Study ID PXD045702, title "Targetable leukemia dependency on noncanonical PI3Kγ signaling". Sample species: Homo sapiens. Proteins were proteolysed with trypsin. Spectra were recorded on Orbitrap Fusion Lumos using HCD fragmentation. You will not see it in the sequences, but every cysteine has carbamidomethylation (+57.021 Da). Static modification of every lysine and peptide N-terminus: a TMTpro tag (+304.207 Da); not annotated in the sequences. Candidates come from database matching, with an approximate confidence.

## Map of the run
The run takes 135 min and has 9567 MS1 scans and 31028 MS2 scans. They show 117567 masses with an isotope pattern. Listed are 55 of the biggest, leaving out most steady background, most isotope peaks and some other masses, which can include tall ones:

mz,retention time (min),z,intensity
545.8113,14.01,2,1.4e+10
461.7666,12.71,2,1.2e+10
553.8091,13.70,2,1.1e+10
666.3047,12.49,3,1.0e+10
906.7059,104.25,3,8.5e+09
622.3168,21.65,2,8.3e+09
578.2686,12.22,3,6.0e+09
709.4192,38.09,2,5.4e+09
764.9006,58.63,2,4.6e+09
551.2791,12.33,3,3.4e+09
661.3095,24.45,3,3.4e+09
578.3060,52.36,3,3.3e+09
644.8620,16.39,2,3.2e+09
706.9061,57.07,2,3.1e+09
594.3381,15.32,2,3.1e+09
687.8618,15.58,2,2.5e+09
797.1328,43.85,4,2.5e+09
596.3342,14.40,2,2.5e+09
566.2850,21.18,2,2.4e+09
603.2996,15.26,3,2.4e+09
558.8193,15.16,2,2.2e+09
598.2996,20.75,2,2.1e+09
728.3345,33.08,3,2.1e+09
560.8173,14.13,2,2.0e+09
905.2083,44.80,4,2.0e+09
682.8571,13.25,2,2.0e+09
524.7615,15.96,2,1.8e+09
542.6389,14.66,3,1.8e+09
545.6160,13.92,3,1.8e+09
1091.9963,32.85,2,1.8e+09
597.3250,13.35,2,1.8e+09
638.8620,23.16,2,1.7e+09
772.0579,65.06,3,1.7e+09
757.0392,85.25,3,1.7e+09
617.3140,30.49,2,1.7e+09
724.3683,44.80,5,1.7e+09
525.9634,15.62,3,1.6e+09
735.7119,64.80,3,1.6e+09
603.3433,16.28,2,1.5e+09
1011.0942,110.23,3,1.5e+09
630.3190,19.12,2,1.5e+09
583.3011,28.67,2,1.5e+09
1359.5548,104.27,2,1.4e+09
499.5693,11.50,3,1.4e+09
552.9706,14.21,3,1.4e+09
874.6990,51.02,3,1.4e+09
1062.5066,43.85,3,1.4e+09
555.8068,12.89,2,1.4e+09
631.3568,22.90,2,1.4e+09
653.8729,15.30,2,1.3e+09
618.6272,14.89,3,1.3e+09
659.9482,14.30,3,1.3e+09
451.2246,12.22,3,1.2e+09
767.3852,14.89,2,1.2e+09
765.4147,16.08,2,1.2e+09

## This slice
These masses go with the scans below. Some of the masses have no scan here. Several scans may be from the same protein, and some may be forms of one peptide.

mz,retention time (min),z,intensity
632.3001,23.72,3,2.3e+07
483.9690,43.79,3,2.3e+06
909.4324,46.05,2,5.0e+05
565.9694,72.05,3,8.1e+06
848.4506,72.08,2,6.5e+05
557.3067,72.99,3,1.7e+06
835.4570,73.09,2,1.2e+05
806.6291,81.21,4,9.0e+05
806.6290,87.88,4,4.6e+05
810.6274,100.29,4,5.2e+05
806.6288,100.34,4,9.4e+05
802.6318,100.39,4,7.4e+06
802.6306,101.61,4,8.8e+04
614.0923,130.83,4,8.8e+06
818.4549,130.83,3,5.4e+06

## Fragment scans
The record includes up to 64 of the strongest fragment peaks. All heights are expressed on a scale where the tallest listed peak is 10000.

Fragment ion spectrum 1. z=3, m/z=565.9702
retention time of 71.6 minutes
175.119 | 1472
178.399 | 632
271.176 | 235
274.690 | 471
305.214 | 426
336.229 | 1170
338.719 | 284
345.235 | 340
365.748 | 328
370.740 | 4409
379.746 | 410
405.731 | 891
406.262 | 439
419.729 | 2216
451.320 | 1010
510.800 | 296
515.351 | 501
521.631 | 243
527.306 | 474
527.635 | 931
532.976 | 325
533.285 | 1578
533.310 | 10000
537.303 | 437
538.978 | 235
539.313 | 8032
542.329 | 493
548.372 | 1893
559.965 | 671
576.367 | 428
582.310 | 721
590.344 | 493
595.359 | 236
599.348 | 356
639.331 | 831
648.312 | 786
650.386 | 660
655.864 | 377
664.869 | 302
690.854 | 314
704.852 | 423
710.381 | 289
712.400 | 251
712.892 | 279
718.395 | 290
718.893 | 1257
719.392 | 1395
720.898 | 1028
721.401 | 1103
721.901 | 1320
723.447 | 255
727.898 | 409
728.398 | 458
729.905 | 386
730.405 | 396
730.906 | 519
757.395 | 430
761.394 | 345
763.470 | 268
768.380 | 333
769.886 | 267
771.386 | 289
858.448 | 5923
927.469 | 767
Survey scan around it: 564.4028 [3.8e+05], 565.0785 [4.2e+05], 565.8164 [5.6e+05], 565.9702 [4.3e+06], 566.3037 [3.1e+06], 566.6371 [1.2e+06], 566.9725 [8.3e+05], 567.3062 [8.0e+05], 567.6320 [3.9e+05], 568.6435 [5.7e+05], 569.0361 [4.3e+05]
Annotation:
y1	175.119
y4	533.285
y5	648.312
y6	761.394
y7	858.448
b2	515.351
b3 2+	336.229
b4 2+	419.729
b7 2+	582.310
b8 2+	639.331
b9 2+	704.852
y2-NH3	271.176
y8-H3PO4	927.469
b4-H3PO4 2+	370.740
b8-H3PO4 2+	590.344
b9-H3PO4 2+	655.864
b10-H3PO4 2+	712.400
precursor-H3PO4 3+	533.310
precursor-H2O 3+	559.965
cleaved tag	305.214
ID: PLRS[Phospho]PLDNMIR, 99%
From: Transcription factor ETV6 (ETV6, P41212)

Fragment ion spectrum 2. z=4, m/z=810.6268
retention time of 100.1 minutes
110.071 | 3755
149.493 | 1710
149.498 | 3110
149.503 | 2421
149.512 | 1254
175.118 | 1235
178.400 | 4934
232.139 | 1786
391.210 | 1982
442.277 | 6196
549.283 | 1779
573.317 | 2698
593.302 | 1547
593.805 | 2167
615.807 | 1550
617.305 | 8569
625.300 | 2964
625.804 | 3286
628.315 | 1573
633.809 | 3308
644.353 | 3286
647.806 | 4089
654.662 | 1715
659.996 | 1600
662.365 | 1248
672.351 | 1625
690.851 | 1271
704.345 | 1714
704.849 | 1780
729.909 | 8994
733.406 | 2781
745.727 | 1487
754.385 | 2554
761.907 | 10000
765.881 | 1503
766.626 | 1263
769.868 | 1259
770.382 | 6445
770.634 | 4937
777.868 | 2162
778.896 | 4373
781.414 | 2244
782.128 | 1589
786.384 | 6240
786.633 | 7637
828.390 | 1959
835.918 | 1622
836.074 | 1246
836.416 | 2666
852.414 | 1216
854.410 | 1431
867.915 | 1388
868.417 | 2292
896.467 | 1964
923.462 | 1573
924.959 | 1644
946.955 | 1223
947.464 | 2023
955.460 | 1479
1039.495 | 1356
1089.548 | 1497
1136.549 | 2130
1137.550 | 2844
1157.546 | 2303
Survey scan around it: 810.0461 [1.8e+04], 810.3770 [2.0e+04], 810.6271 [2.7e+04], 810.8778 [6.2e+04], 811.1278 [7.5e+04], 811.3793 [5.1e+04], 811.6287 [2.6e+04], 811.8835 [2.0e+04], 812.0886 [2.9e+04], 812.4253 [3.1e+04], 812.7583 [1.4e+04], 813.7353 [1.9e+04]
Annotation:
y1	175.118
y2	232.139
y4	442.277
y5	573.317
y6	644.353
y7	781.414
y7 2+	391.210
y9	1039.495
y10	1136.549
y11 2+	617.305
b2	549.283
b3	662.365
b4	733.406
b5	896.467
b7	1157.546
b8 2+	647.806
b9 2+	704.345
b10 2+	777.868
y16-H3PO4 2+	867.915
imm H	110.071
b9 2+ isotope	704.849
y16-H3PO4 2+ isotope	868.417
y10 isotope	1137.550
ID: EDLAYM[Oxidation]NHIM[Oxidation]VSVS[Phospho]PPEEHAMPIGR, 80% or EDLAYM[Oxidation]NHIM[Oxidation]VS[Phospho]VSPPEEHAMPIGR, 15%
From: Transcription factor ETV6 (ETV6, P41212)

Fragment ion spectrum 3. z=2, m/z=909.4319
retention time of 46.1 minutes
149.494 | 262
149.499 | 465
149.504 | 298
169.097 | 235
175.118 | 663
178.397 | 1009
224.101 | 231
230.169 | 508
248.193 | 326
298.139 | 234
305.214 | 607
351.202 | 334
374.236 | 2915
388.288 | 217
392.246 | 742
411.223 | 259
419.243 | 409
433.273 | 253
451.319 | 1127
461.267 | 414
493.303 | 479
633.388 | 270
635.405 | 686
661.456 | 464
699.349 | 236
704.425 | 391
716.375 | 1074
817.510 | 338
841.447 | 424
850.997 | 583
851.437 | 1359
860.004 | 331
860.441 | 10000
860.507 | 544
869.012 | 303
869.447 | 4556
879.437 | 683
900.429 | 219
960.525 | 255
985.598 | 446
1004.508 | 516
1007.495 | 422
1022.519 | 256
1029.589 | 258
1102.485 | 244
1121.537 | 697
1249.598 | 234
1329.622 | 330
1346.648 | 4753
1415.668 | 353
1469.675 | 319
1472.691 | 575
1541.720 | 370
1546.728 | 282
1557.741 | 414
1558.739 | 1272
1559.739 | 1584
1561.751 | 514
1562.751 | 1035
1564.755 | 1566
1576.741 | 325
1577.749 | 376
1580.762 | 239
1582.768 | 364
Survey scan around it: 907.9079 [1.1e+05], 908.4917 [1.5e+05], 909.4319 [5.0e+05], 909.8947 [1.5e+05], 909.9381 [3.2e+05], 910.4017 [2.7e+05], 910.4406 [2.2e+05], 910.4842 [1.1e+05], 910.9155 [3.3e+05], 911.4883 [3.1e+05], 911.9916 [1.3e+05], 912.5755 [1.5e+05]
Annotation:
y1	175.118
y3	419.243
y6	716.375
y7	879.437
y8	1007.495
y9	1121.537
y10	1249.598
y11	1346.648
b6	1102.485
y6-NH3	699.349
y11-NH3	1329.622
b5-H3PO4	841.447
b6-H3PO4	1004.508
precursor-H3PO4 2+	860.441
precursor-H2O 2+	900.429
internal PAE	298.139
internal PAEL	411.223
cleaved tag	305.214
ID: S[Phospho]PQNQYPAELMR, 99%
From: DNA replication licensing factor MCM7 (MCM7, P33993)

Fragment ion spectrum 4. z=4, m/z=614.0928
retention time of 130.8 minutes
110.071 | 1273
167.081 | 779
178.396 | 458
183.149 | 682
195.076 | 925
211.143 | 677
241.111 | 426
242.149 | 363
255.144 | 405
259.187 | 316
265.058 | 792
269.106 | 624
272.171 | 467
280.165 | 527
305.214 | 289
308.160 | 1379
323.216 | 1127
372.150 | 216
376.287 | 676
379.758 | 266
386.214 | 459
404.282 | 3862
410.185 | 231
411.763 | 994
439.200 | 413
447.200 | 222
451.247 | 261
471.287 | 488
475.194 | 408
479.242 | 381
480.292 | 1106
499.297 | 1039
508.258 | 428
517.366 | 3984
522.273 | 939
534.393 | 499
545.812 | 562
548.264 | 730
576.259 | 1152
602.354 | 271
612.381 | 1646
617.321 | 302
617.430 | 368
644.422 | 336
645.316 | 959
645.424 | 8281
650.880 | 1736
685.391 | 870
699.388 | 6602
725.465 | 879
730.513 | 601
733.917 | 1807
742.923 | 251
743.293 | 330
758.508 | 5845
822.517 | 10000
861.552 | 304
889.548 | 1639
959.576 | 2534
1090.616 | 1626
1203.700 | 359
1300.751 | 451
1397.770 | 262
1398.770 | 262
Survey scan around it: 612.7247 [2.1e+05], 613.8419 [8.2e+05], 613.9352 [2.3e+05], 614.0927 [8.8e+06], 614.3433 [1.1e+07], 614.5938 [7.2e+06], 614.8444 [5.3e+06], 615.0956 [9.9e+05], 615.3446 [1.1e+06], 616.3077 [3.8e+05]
Annotation:
y2	272.171
y3	386.214
y4	499.297
y5	612.381
y6	725.465
y7	822.517
y7 2+	411.763
y8	959.576
y8 2+	480.292
y9	1090.616
y9 2+	545.812
y10	1203.700
y10 2+	602.354
y11	1300.751
y11 2+	650.880
y13 3+	522.273
b1	404.282
b2	517.366
b3	645.424
b4	758.508
b5	889.548
y2-NH3	255.144
y12-H3PO4 2+	685.391
y13-H3PO4 2+	733.917
a1	376.287
a3	617.430
a4	730.513
a5	861.552
internal PI-CO	183.149
internal PI	211.143
internal MH-CO	241.111
internal IQ	242.149
internal PS[Phospho]	265.058
internal MH	269.106
internal PS[Phospho]PI	475.194
internal PIMH	479.242
internal PS[Phospho]PIMH	743.293
imm H	110.071
cleaved tag	305.214
ID: VIQLMPS[Phospho]PIMHPLILNPR, 99%
From: Transcription factor ETV6 (ETV6, P41212)

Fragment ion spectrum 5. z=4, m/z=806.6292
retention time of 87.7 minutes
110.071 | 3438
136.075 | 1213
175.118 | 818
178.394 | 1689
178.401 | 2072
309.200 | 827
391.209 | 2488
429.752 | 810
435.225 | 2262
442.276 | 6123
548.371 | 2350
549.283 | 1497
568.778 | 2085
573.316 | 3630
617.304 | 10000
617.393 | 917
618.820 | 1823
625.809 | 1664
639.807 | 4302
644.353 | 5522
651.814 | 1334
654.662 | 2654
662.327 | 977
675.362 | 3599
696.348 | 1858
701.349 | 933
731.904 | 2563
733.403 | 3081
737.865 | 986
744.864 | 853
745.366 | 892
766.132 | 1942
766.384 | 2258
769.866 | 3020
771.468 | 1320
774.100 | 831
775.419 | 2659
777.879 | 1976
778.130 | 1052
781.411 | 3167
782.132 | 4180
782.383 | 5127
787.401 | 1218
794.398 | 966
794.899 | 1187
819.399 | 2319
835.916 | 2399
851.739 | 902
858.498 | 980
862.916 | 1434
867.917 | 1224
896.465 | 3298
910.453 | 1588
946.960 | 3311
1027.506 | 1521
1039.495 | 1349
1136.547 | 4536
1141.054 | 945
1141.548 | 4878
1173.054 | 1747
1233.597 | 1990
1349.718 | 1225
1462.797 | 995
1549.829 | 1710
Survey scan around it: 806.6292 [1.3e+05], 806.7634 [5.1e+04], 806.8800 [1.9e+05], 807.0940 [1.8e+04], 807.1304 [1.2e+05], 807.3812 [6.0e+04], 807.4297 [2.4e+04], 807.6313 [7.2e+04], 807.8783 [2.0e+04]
Annotation:
y1	175.118
y4	442.276
y5	573.316
y6	644.353
y7	781.411
y7 2+	391.209
y8	910.453
y9	1039.495
y10	1136.547
y10 2+	568.778
y11	1233.597
y11 2+	617.304
b2	549.283
b4	733.403
b5	896.465
b6	1027.506
b7	1141.548
b8 2+	639.807
b9 2+	696.348
b10 2+	769.866
b11 2+	819.399
b12 2+	862.916
y12-H3PO4 2+	651.814
y13-H3PO4 2+	701.349
y14-H3PO4 2+	744.864
y15-H3PO4 2+	794.398
y16-H3PO4 2+	867.917
b14-H3PO4 2+	946.960
b18-H3PO4 2+	1173.054
precursor-H3PO4 4+	782.132
imm H	110.071
imm Y	136.075
y14-H3PO4 2+ isotope	745.366
precursor-H3PO4 4+ isotope	782.383
y15-H3PO4 2+ isotope	794.899
ID: EDLAYMNHIM[Oxidation]VSVS[Phospho]PPEEHAMPIGR, 99%
From: Transcription factor ETV6 (ETV6, P41212)

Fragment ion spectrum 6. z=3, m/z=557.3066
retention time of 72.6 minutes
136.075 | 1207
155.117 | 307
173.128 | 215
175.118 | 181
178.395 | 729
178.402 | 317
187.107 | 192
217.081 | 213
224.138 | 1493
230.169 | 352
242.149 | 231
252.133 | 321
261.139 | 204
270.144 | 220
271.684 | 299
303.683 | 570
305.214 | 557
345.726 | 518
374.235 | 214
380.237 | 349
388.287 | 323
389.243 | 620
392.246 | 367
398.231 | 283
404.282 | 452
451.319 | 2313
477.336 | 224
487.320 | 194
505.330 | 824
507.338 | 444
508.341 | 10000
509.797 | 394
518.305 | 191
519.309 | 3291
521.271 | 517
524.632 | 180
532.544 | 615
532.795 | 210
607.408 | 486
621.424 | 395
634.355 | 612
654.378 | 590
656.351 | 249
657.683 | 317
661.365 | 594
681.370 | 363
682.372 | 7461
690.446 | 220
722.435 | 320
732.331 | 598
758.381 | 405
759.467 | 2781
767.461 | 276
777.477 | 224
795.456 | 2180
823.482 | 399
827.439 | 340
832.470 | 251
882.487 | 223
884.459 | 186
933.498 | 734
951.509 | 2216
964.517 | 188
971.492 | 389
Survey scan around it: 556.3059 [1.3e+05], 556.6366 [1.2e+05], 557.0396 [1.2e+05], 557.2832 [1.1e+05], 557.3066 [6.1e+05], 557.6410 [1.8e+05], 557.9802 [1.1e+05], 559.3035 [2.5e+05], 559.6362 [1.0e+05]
Annotation:
y1	451.319
y2	508.341
y3	621.424
b1	404.282
b2	519.309
b3	682.372
b4	795.456
b5	882.487
y4-H3PO4	690.446
y4-H3PO4 2+	345.726
y5-H3PO4	777.477
y5-H3PO4 2+	389.243
b6-H3PO4	951.509
a3	654.378
a4	767.461
imm Y	136.075
cleaved tag	305.214
ID: VDYLSS[Phospho]LGK, 98%
From: Flotillin-2 (FLOT2, Q14254)

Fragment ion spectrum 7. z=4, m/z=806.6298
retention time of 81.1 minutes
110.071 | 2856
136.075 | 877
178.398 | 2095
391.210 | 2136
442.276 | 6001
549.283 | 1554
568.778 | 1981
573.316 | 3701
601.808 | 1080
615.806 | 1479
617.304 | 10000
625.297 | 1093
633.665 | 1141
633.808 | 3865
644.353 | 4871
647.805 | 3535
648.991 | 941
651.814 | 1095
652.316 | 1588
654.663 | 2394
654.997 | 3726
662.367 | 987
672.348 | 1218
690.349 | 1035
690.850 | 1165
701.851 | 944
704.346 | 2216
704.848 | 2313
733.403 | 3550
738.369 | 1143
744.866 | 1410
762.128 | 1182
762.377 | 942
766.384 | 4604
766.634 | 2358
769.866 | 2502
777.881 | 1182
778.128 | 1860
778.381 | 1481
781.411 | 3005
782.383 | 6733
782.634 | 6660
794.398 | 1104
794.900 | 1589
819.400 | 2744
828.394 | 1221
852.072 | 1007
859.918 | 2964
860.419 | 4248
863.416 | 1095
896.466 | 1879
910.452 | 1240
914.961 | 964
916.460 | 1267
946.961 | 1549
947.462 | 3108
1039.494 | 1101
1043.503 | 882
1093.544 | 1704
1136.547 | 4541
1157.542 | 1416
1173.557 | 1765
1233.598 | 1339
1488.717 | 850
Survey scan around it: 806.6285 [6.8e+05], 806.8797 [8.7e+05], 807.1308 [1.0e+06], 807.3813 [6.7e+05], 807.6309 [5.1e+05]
Same precursor as scan 5, but 7 min earlier. A modification may sit on another residue here, which would move the fragments between the two sites. The peaks in common include scan 5's y7, y7 2+, y8, y9, y10, y10 2+, y11 and y11 2+.
Annotation:
y4	442.276
y5	573.316
y6	644.353
y7	781.411
y7 2+	391.210
y8	910.452
y9	1039.494
y10	1136.547
y10 2+	568.778
y11	1233.598
y11 2+	617.304
b2	549.283
b3	662.367
b4	733.403
b5	896.466
b6	1043.503
b7	1157.542
b8 2+	647.805
b9 2+	704.346
b10 2+	769.866
b11 2+	819.400
y12-H3PO4 2+	651.814
y14-H3PO4	1488.717
y14-H3PO4 2+	744.866
y15-H3PO4 2+	794.398
y16-H3PO4 2+	859.918
y17-H3PO4 2+	916.460
b7-CH4SO	1093.544
b14-H3PO4 2+	946.961
imm H	110.071
imm Y	136.075
y12-H3PO4 2+ isotope	652.316
b9 2+ isotope	704.848
y15-H3PO4 2+ isotope	794.900
y16-H3PO4 2+ isotope	860.419
b14-H3PO4 2+ isotope	947.462
ID: EDLAYM[Oxidation]NHIMVSVS[Phospho]PPEEHAMPIGR, 98%
From: Transcription factor ETV6 (ETV6, P41212)

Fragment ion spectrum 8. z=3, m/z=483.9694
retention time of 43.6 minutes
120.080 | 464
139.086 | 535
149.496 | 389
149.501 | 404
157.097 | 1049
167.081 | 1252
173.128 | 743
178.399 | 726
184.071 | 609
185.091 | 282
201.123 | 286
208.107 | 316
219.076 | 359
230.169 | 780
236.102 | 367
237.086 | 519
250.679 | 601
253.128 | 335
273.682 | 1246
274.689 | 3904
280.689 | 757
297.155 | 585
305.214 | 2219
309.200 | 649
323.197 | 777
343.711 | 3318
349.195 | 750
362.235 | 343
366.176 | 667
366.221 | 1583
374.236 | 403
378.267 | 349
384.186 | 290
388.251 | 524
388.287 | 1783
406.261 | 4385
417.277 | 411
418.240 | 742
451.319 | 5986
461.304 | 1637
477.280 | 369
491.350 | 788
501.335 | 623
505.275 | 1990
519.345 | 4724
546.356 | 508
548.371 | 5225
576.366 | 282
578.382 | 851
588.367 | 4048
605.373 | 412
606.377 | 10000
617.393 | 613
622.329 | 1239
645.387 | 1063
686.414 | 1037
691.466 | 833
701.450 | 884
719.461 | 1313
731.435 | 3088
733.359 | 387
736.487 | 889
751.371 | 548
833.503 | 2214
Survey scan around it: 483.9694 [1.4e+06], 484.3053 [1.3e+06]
Annotation:
y1	451.319
y2	548.371
y2 2+	274.689
y5	833.503
b1	362.235
b3	546.356
b4	617.393
y3-NH3	588.367
cleaved tag	305.214
ID: GLAALDGPK, 55% or anything else, 45%
From: Cytochrome P450 4X1 (CYP4X1, Q8N118), if the peptide is right

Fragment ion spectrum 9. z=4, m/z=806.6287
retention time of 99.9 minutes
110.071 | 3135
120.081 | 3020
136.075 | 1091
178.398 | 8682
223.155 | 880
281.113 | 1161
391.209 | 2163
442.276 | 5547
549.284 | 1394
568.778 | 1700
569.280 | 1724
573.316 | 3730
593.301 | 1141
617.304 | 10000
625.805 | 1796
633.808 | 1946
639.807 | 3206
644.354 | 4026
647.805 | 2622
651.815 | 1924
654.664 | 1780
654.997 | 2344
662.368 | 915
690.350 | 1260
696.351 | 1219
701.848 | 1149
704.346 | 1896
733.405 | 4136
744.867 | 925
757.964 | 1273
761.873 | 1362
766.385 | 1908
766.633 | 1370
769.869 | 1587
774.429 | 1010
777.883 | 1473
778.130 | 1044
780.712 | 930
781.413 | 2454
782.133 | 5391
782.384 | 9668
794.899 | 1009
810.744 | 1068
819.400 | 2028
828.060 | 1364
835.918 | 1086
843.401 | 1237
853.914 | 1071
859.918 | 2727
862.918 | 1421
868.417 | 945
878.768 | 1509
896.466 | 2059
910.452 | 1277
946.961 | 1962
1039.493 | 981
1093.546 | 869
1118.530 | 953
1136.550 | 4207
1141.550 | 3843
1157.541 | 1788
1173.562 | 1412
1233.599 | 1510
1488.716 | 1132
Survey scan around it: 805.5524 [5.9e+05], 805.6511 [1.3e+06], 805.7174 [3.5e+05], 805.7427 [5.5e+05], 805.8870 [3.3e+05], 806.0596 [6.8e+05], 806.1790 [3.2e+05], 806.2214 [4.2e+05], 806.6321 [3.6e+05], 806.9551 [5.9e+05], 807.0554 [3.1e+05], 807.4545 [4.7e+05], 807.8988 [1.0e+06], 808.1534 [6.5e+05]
Same precursor as scan 5, but 12 min later. A modification may sit on another residue here, which would move the fragments between the two sites. Shared peaks include that scan's y7, y7 2+, y8, y9, y10, y10 2+, y11 and y11 2+.
Annotation:
y4	442.276
y5	573.316
y6	644.354
y7	781.413
y7 2+	391.209
y8	910.452
y9	1039.493
y10	1136.550
y10 2+	568.778
y11	1233.599
y11 2+	617.304
b2	549.284
b3	662.368
b4	733.405
b5	896.466
b7	1157.541
b8 2+	647.805
b9 2+	704.346
b10 2+	769.869
b11 2+	819.400
b12 2+	862.918
y10-H2O	1118.530
y12-H3PO4 2+	651.815
y14-H3PO4	1488.716
y14-H3PO4 2+	744.867
y16-H3PO4 2+	859.918
b7-CH4SO	1093.546
b12-H2O 2+	853.914
b14-H3PO4 2+	946.961
precursor-H3PO4 4+	782.133
imm H	110.071
imm Y	136.075
y10 2+ isotope	569.280
precursor-H3PO4 4+ isotope	782.384
ID: EDLAYM[Oxidation]NHIMVSVS[Phospho]PPEEHAMPIGR, 80% or EDLAYMNHIM[Oxidation]VSVS[Phospho]PPEEHAMPIGR, 15%
From: Transcription factor ETV6 (ETV6, P41212)

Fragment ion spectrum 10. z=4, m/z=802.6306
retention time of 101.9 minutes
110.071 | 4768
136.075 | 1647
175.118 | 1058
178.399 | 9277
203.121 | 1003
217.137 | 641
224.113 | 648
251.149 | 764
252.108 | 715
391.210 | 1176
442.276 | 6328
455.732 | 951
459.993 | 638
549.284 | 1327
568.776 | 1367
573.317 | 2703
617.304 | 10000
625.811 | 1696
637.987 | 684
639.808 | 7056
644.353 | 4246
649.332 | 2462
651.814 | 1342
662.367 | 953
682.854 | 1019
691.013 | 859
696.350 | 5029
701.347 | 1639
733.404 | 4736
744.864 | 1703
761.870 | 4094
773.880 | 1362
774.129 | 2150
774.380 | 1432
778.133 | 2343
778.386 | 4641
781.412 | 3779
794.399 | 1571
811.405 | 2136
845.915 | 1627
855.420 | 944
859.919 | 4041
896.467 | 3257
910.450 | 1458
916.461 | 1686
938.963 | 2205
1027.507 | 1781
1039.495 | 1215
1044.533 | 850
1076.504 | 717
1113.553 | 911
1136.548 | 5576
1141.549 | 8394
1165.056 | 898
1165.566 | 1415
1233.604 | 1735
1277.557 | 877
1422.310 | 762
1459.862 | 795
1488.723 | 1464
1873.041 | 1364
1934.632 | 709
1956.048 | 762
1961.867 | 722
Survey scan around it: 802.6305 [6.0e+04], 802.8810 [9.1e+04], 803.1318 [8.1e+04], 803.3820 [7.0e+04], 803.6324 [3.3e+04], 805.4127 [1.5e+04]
Compared with scan 5, this peptide measures about 15.99 Da lighter. The peaks in common include that scan's y7, y7 2+, y8, y9, y10, y10 2+, y11 and y11 2+. Moved by the same mass, divided by the ion's charge: that scan's b10 2+ to 761.870, b11 2+ to 811.405.
Annotation:
y1	175.118
y4	442.276
y5	573.317
y6	644.353
y7	781.412
y7 2+	391.210
y8	910.450
y8 2+	455.732
y9	1039.495
y10	1136.548
y10 2+	568.776
y11	1233.604
y11 2+	617.304
b2	549.284
b3	662.367
b4	733.404
b5	896.467
b6	1027.507
b7	1141.549
b8 2+	639.808
b9 2+	696.350
b10 2+	761.870
b11 2+	811.405
y12-H3PO4 2+	651.814
y13-H3PO4 2+	701.347
y14-H3PO4	1488.723
y14-H3PO4 2+	744.864
y15-H3PO4 2+	794.399
y16-H3PO4 2+	859.919
y17-H3PO4 2+	916.461
b12-H2O 2+	845.915
b14-H3PO4 2+	938.963
b18-H3PO4 2+	1165.056
a7	1113.553
precursor-H3PO4 4+	778.133
internal NH-CO	224.113
internal HI	251.149
internal NH	252.108
imm H	110.071
imm Y	136.075
precursor-H3PO4 4+ isotope	778.386
b18-H3PO4 2+ isotope	1165.566
ID: EDLAYMNHIMVSVS[Phospho]PPEEHAMPIGR, 99%
From: Transcription factor ETV6 (ETV6, P41212)

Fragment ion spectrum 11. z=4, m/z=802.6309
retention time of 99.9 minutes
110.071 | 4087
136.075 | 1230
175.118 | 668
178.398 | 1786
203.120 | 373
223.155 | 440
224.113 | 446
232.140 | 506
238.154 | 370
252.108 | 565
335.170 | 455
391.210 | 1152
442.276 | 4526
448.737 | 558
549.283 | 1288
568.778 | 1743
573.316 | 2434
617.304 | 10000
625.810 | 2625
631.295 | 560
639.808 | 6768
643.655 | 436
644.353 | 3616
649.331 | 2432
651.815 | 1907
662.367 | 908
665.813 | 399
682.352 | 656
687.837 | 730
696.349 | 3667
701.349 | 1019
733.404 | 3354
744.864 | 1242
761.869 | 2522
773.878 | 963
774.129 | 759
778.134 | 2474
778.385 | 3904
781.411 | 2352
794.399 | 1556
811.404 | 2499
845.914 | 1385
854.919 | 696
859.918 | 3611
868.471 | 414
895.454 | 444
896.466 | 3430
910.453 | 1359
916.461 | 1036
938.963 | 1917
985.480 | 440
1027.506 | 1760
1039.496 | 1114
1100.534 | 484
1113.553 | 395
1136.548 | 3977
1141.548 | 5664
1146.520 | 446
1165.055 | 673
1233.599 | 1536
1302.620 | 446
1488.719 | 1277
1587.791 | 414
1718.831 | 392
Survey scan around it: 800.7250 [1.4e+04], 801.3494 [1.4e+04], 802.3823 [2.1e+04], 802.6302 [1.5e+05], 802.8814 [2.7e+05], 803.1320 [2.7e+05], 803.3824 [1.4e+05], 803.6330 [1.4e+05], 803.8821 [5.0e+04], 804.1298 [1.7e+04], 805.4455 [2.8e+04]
The same precursor as scan 10, but 2 min earlier. Shared peaks include scan 10's y7, y7 2+, y8, y9, y10, y10 2+, y11 and y11 2+.
Annotation:
y1	175.118
y2	232.140
y4	442.276
y5	573.316
y6	644.353
y7	781.411
y7 2+	391.210
y8	910.453
y9	1039.496
y10	1136.548
y10 2+	568.778
y11	1233.599
y11 2+	617.304
b2	549.283
b3	662.367
b4	733.404
b5	896.466
b6	1027.506
b7	1141.548
b8 2+	639.808
b9 2+	696.349
b10 2+	761.869
b11 2+	811.404
b12 2+	854.919
y12-H3PO4	1302.620
y12-H3PO4 2+	651.815
y13-H3PO4 2+	701.349
y14-H3PO4	1488.719
y14-H3PO4 2+	744.864
y15-H3PO4	1587.791
y15-H3PO4 2+	794.399
y16-H3PO4	1718.831
y16-H3PO4 2+	859.918
y17-H3PO4 2+	916.461
b8-NH3 2+	631.295
b9-NH3 2+	687.837
b12-H2O 2+	845.914
b13-H2O 2+	895.454
b14-H3PO4 2+	938.963
b17-H3PO4 2+	1100.534
b18-H3PO4 2+	1165.055
a5	868.471
a7	1113.553
precursor-H3PO4 4+	778.134
internal NH-CO	224.113
internal NH	252.108
imm H	110.071
imm Y	136.075
precursor-H3PO4 4+ isotope	778.385
ID: EDLAYMNHIMVSVS[Phospho]PPEEHAMPIGR, 99%
From: Transcription factor ETV6 (ETV6, P41212)

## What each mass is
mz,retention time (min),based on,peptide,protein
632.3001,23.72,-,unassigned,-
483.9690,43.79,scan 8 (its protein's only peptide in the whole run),GLAALDGPK (uncertain),"CYP4X1, if the peptide is right (rests on one peptide)"
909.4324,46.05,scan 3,S[Phospho]PQNQYPAELMR,MCM7
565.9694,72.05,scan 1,PLRS[Phospho]PLDNMIR,ETV6
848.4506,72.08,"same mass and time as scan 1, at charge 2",PLRS[Phospho]PLDNMIR,ETV6
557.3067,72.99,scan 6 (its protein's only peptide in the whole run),VDYLSS[Phospho]LGK,FLOT2 (rests on one peptide)
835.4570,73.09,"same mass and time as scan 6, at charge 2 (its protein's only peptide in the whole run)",VDYLSS[Phospho]LGK,FLOT2 (rests on one peptide)
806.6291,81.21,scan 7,EDLAYM[Oxidation]NHIMVSVS[Phospho]PPEEHAMPIGR,ETV6
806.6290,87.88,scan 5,EDLAYMNHIM[Oxidation]VSVS[Phospho]PPEEHAMPIGR,ETV6
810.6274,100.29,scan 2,EDLAYM[Oxidation]NHIM[Oxidation]VSVS[Phospho]PPEEHAMPIGR (site uncertain),ETV6
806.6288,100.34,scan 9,EDLAYM[Oxidation]NHIMVSVS[Phospho]PPEEHAMPIGR (site uncertain),ETV6
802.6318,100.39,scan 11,EDLAYMNHIMVSVS[Phospho]PPEEHAMPIGR,ETV6
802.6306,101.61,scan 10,EDLAYMNHIMVSVS[Phospho]PPEEHAMPIGR,ETV6
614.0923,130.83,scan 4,VIQLMPS[Phospho]PIMHPLILNPR,ETV6
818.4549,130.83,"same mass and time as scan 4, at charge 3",VIQLMPS[Phospho]PIMHPLILNPR,ETV6

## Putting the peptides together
- Scans 1, 2, 4, 5, 7, 9, 10 and 11: 3 peptides of Transcription factor ETV6 (ETV6, P41212). These scans cover residues 200-210, 265-282 and 310-334 of its 452 residues.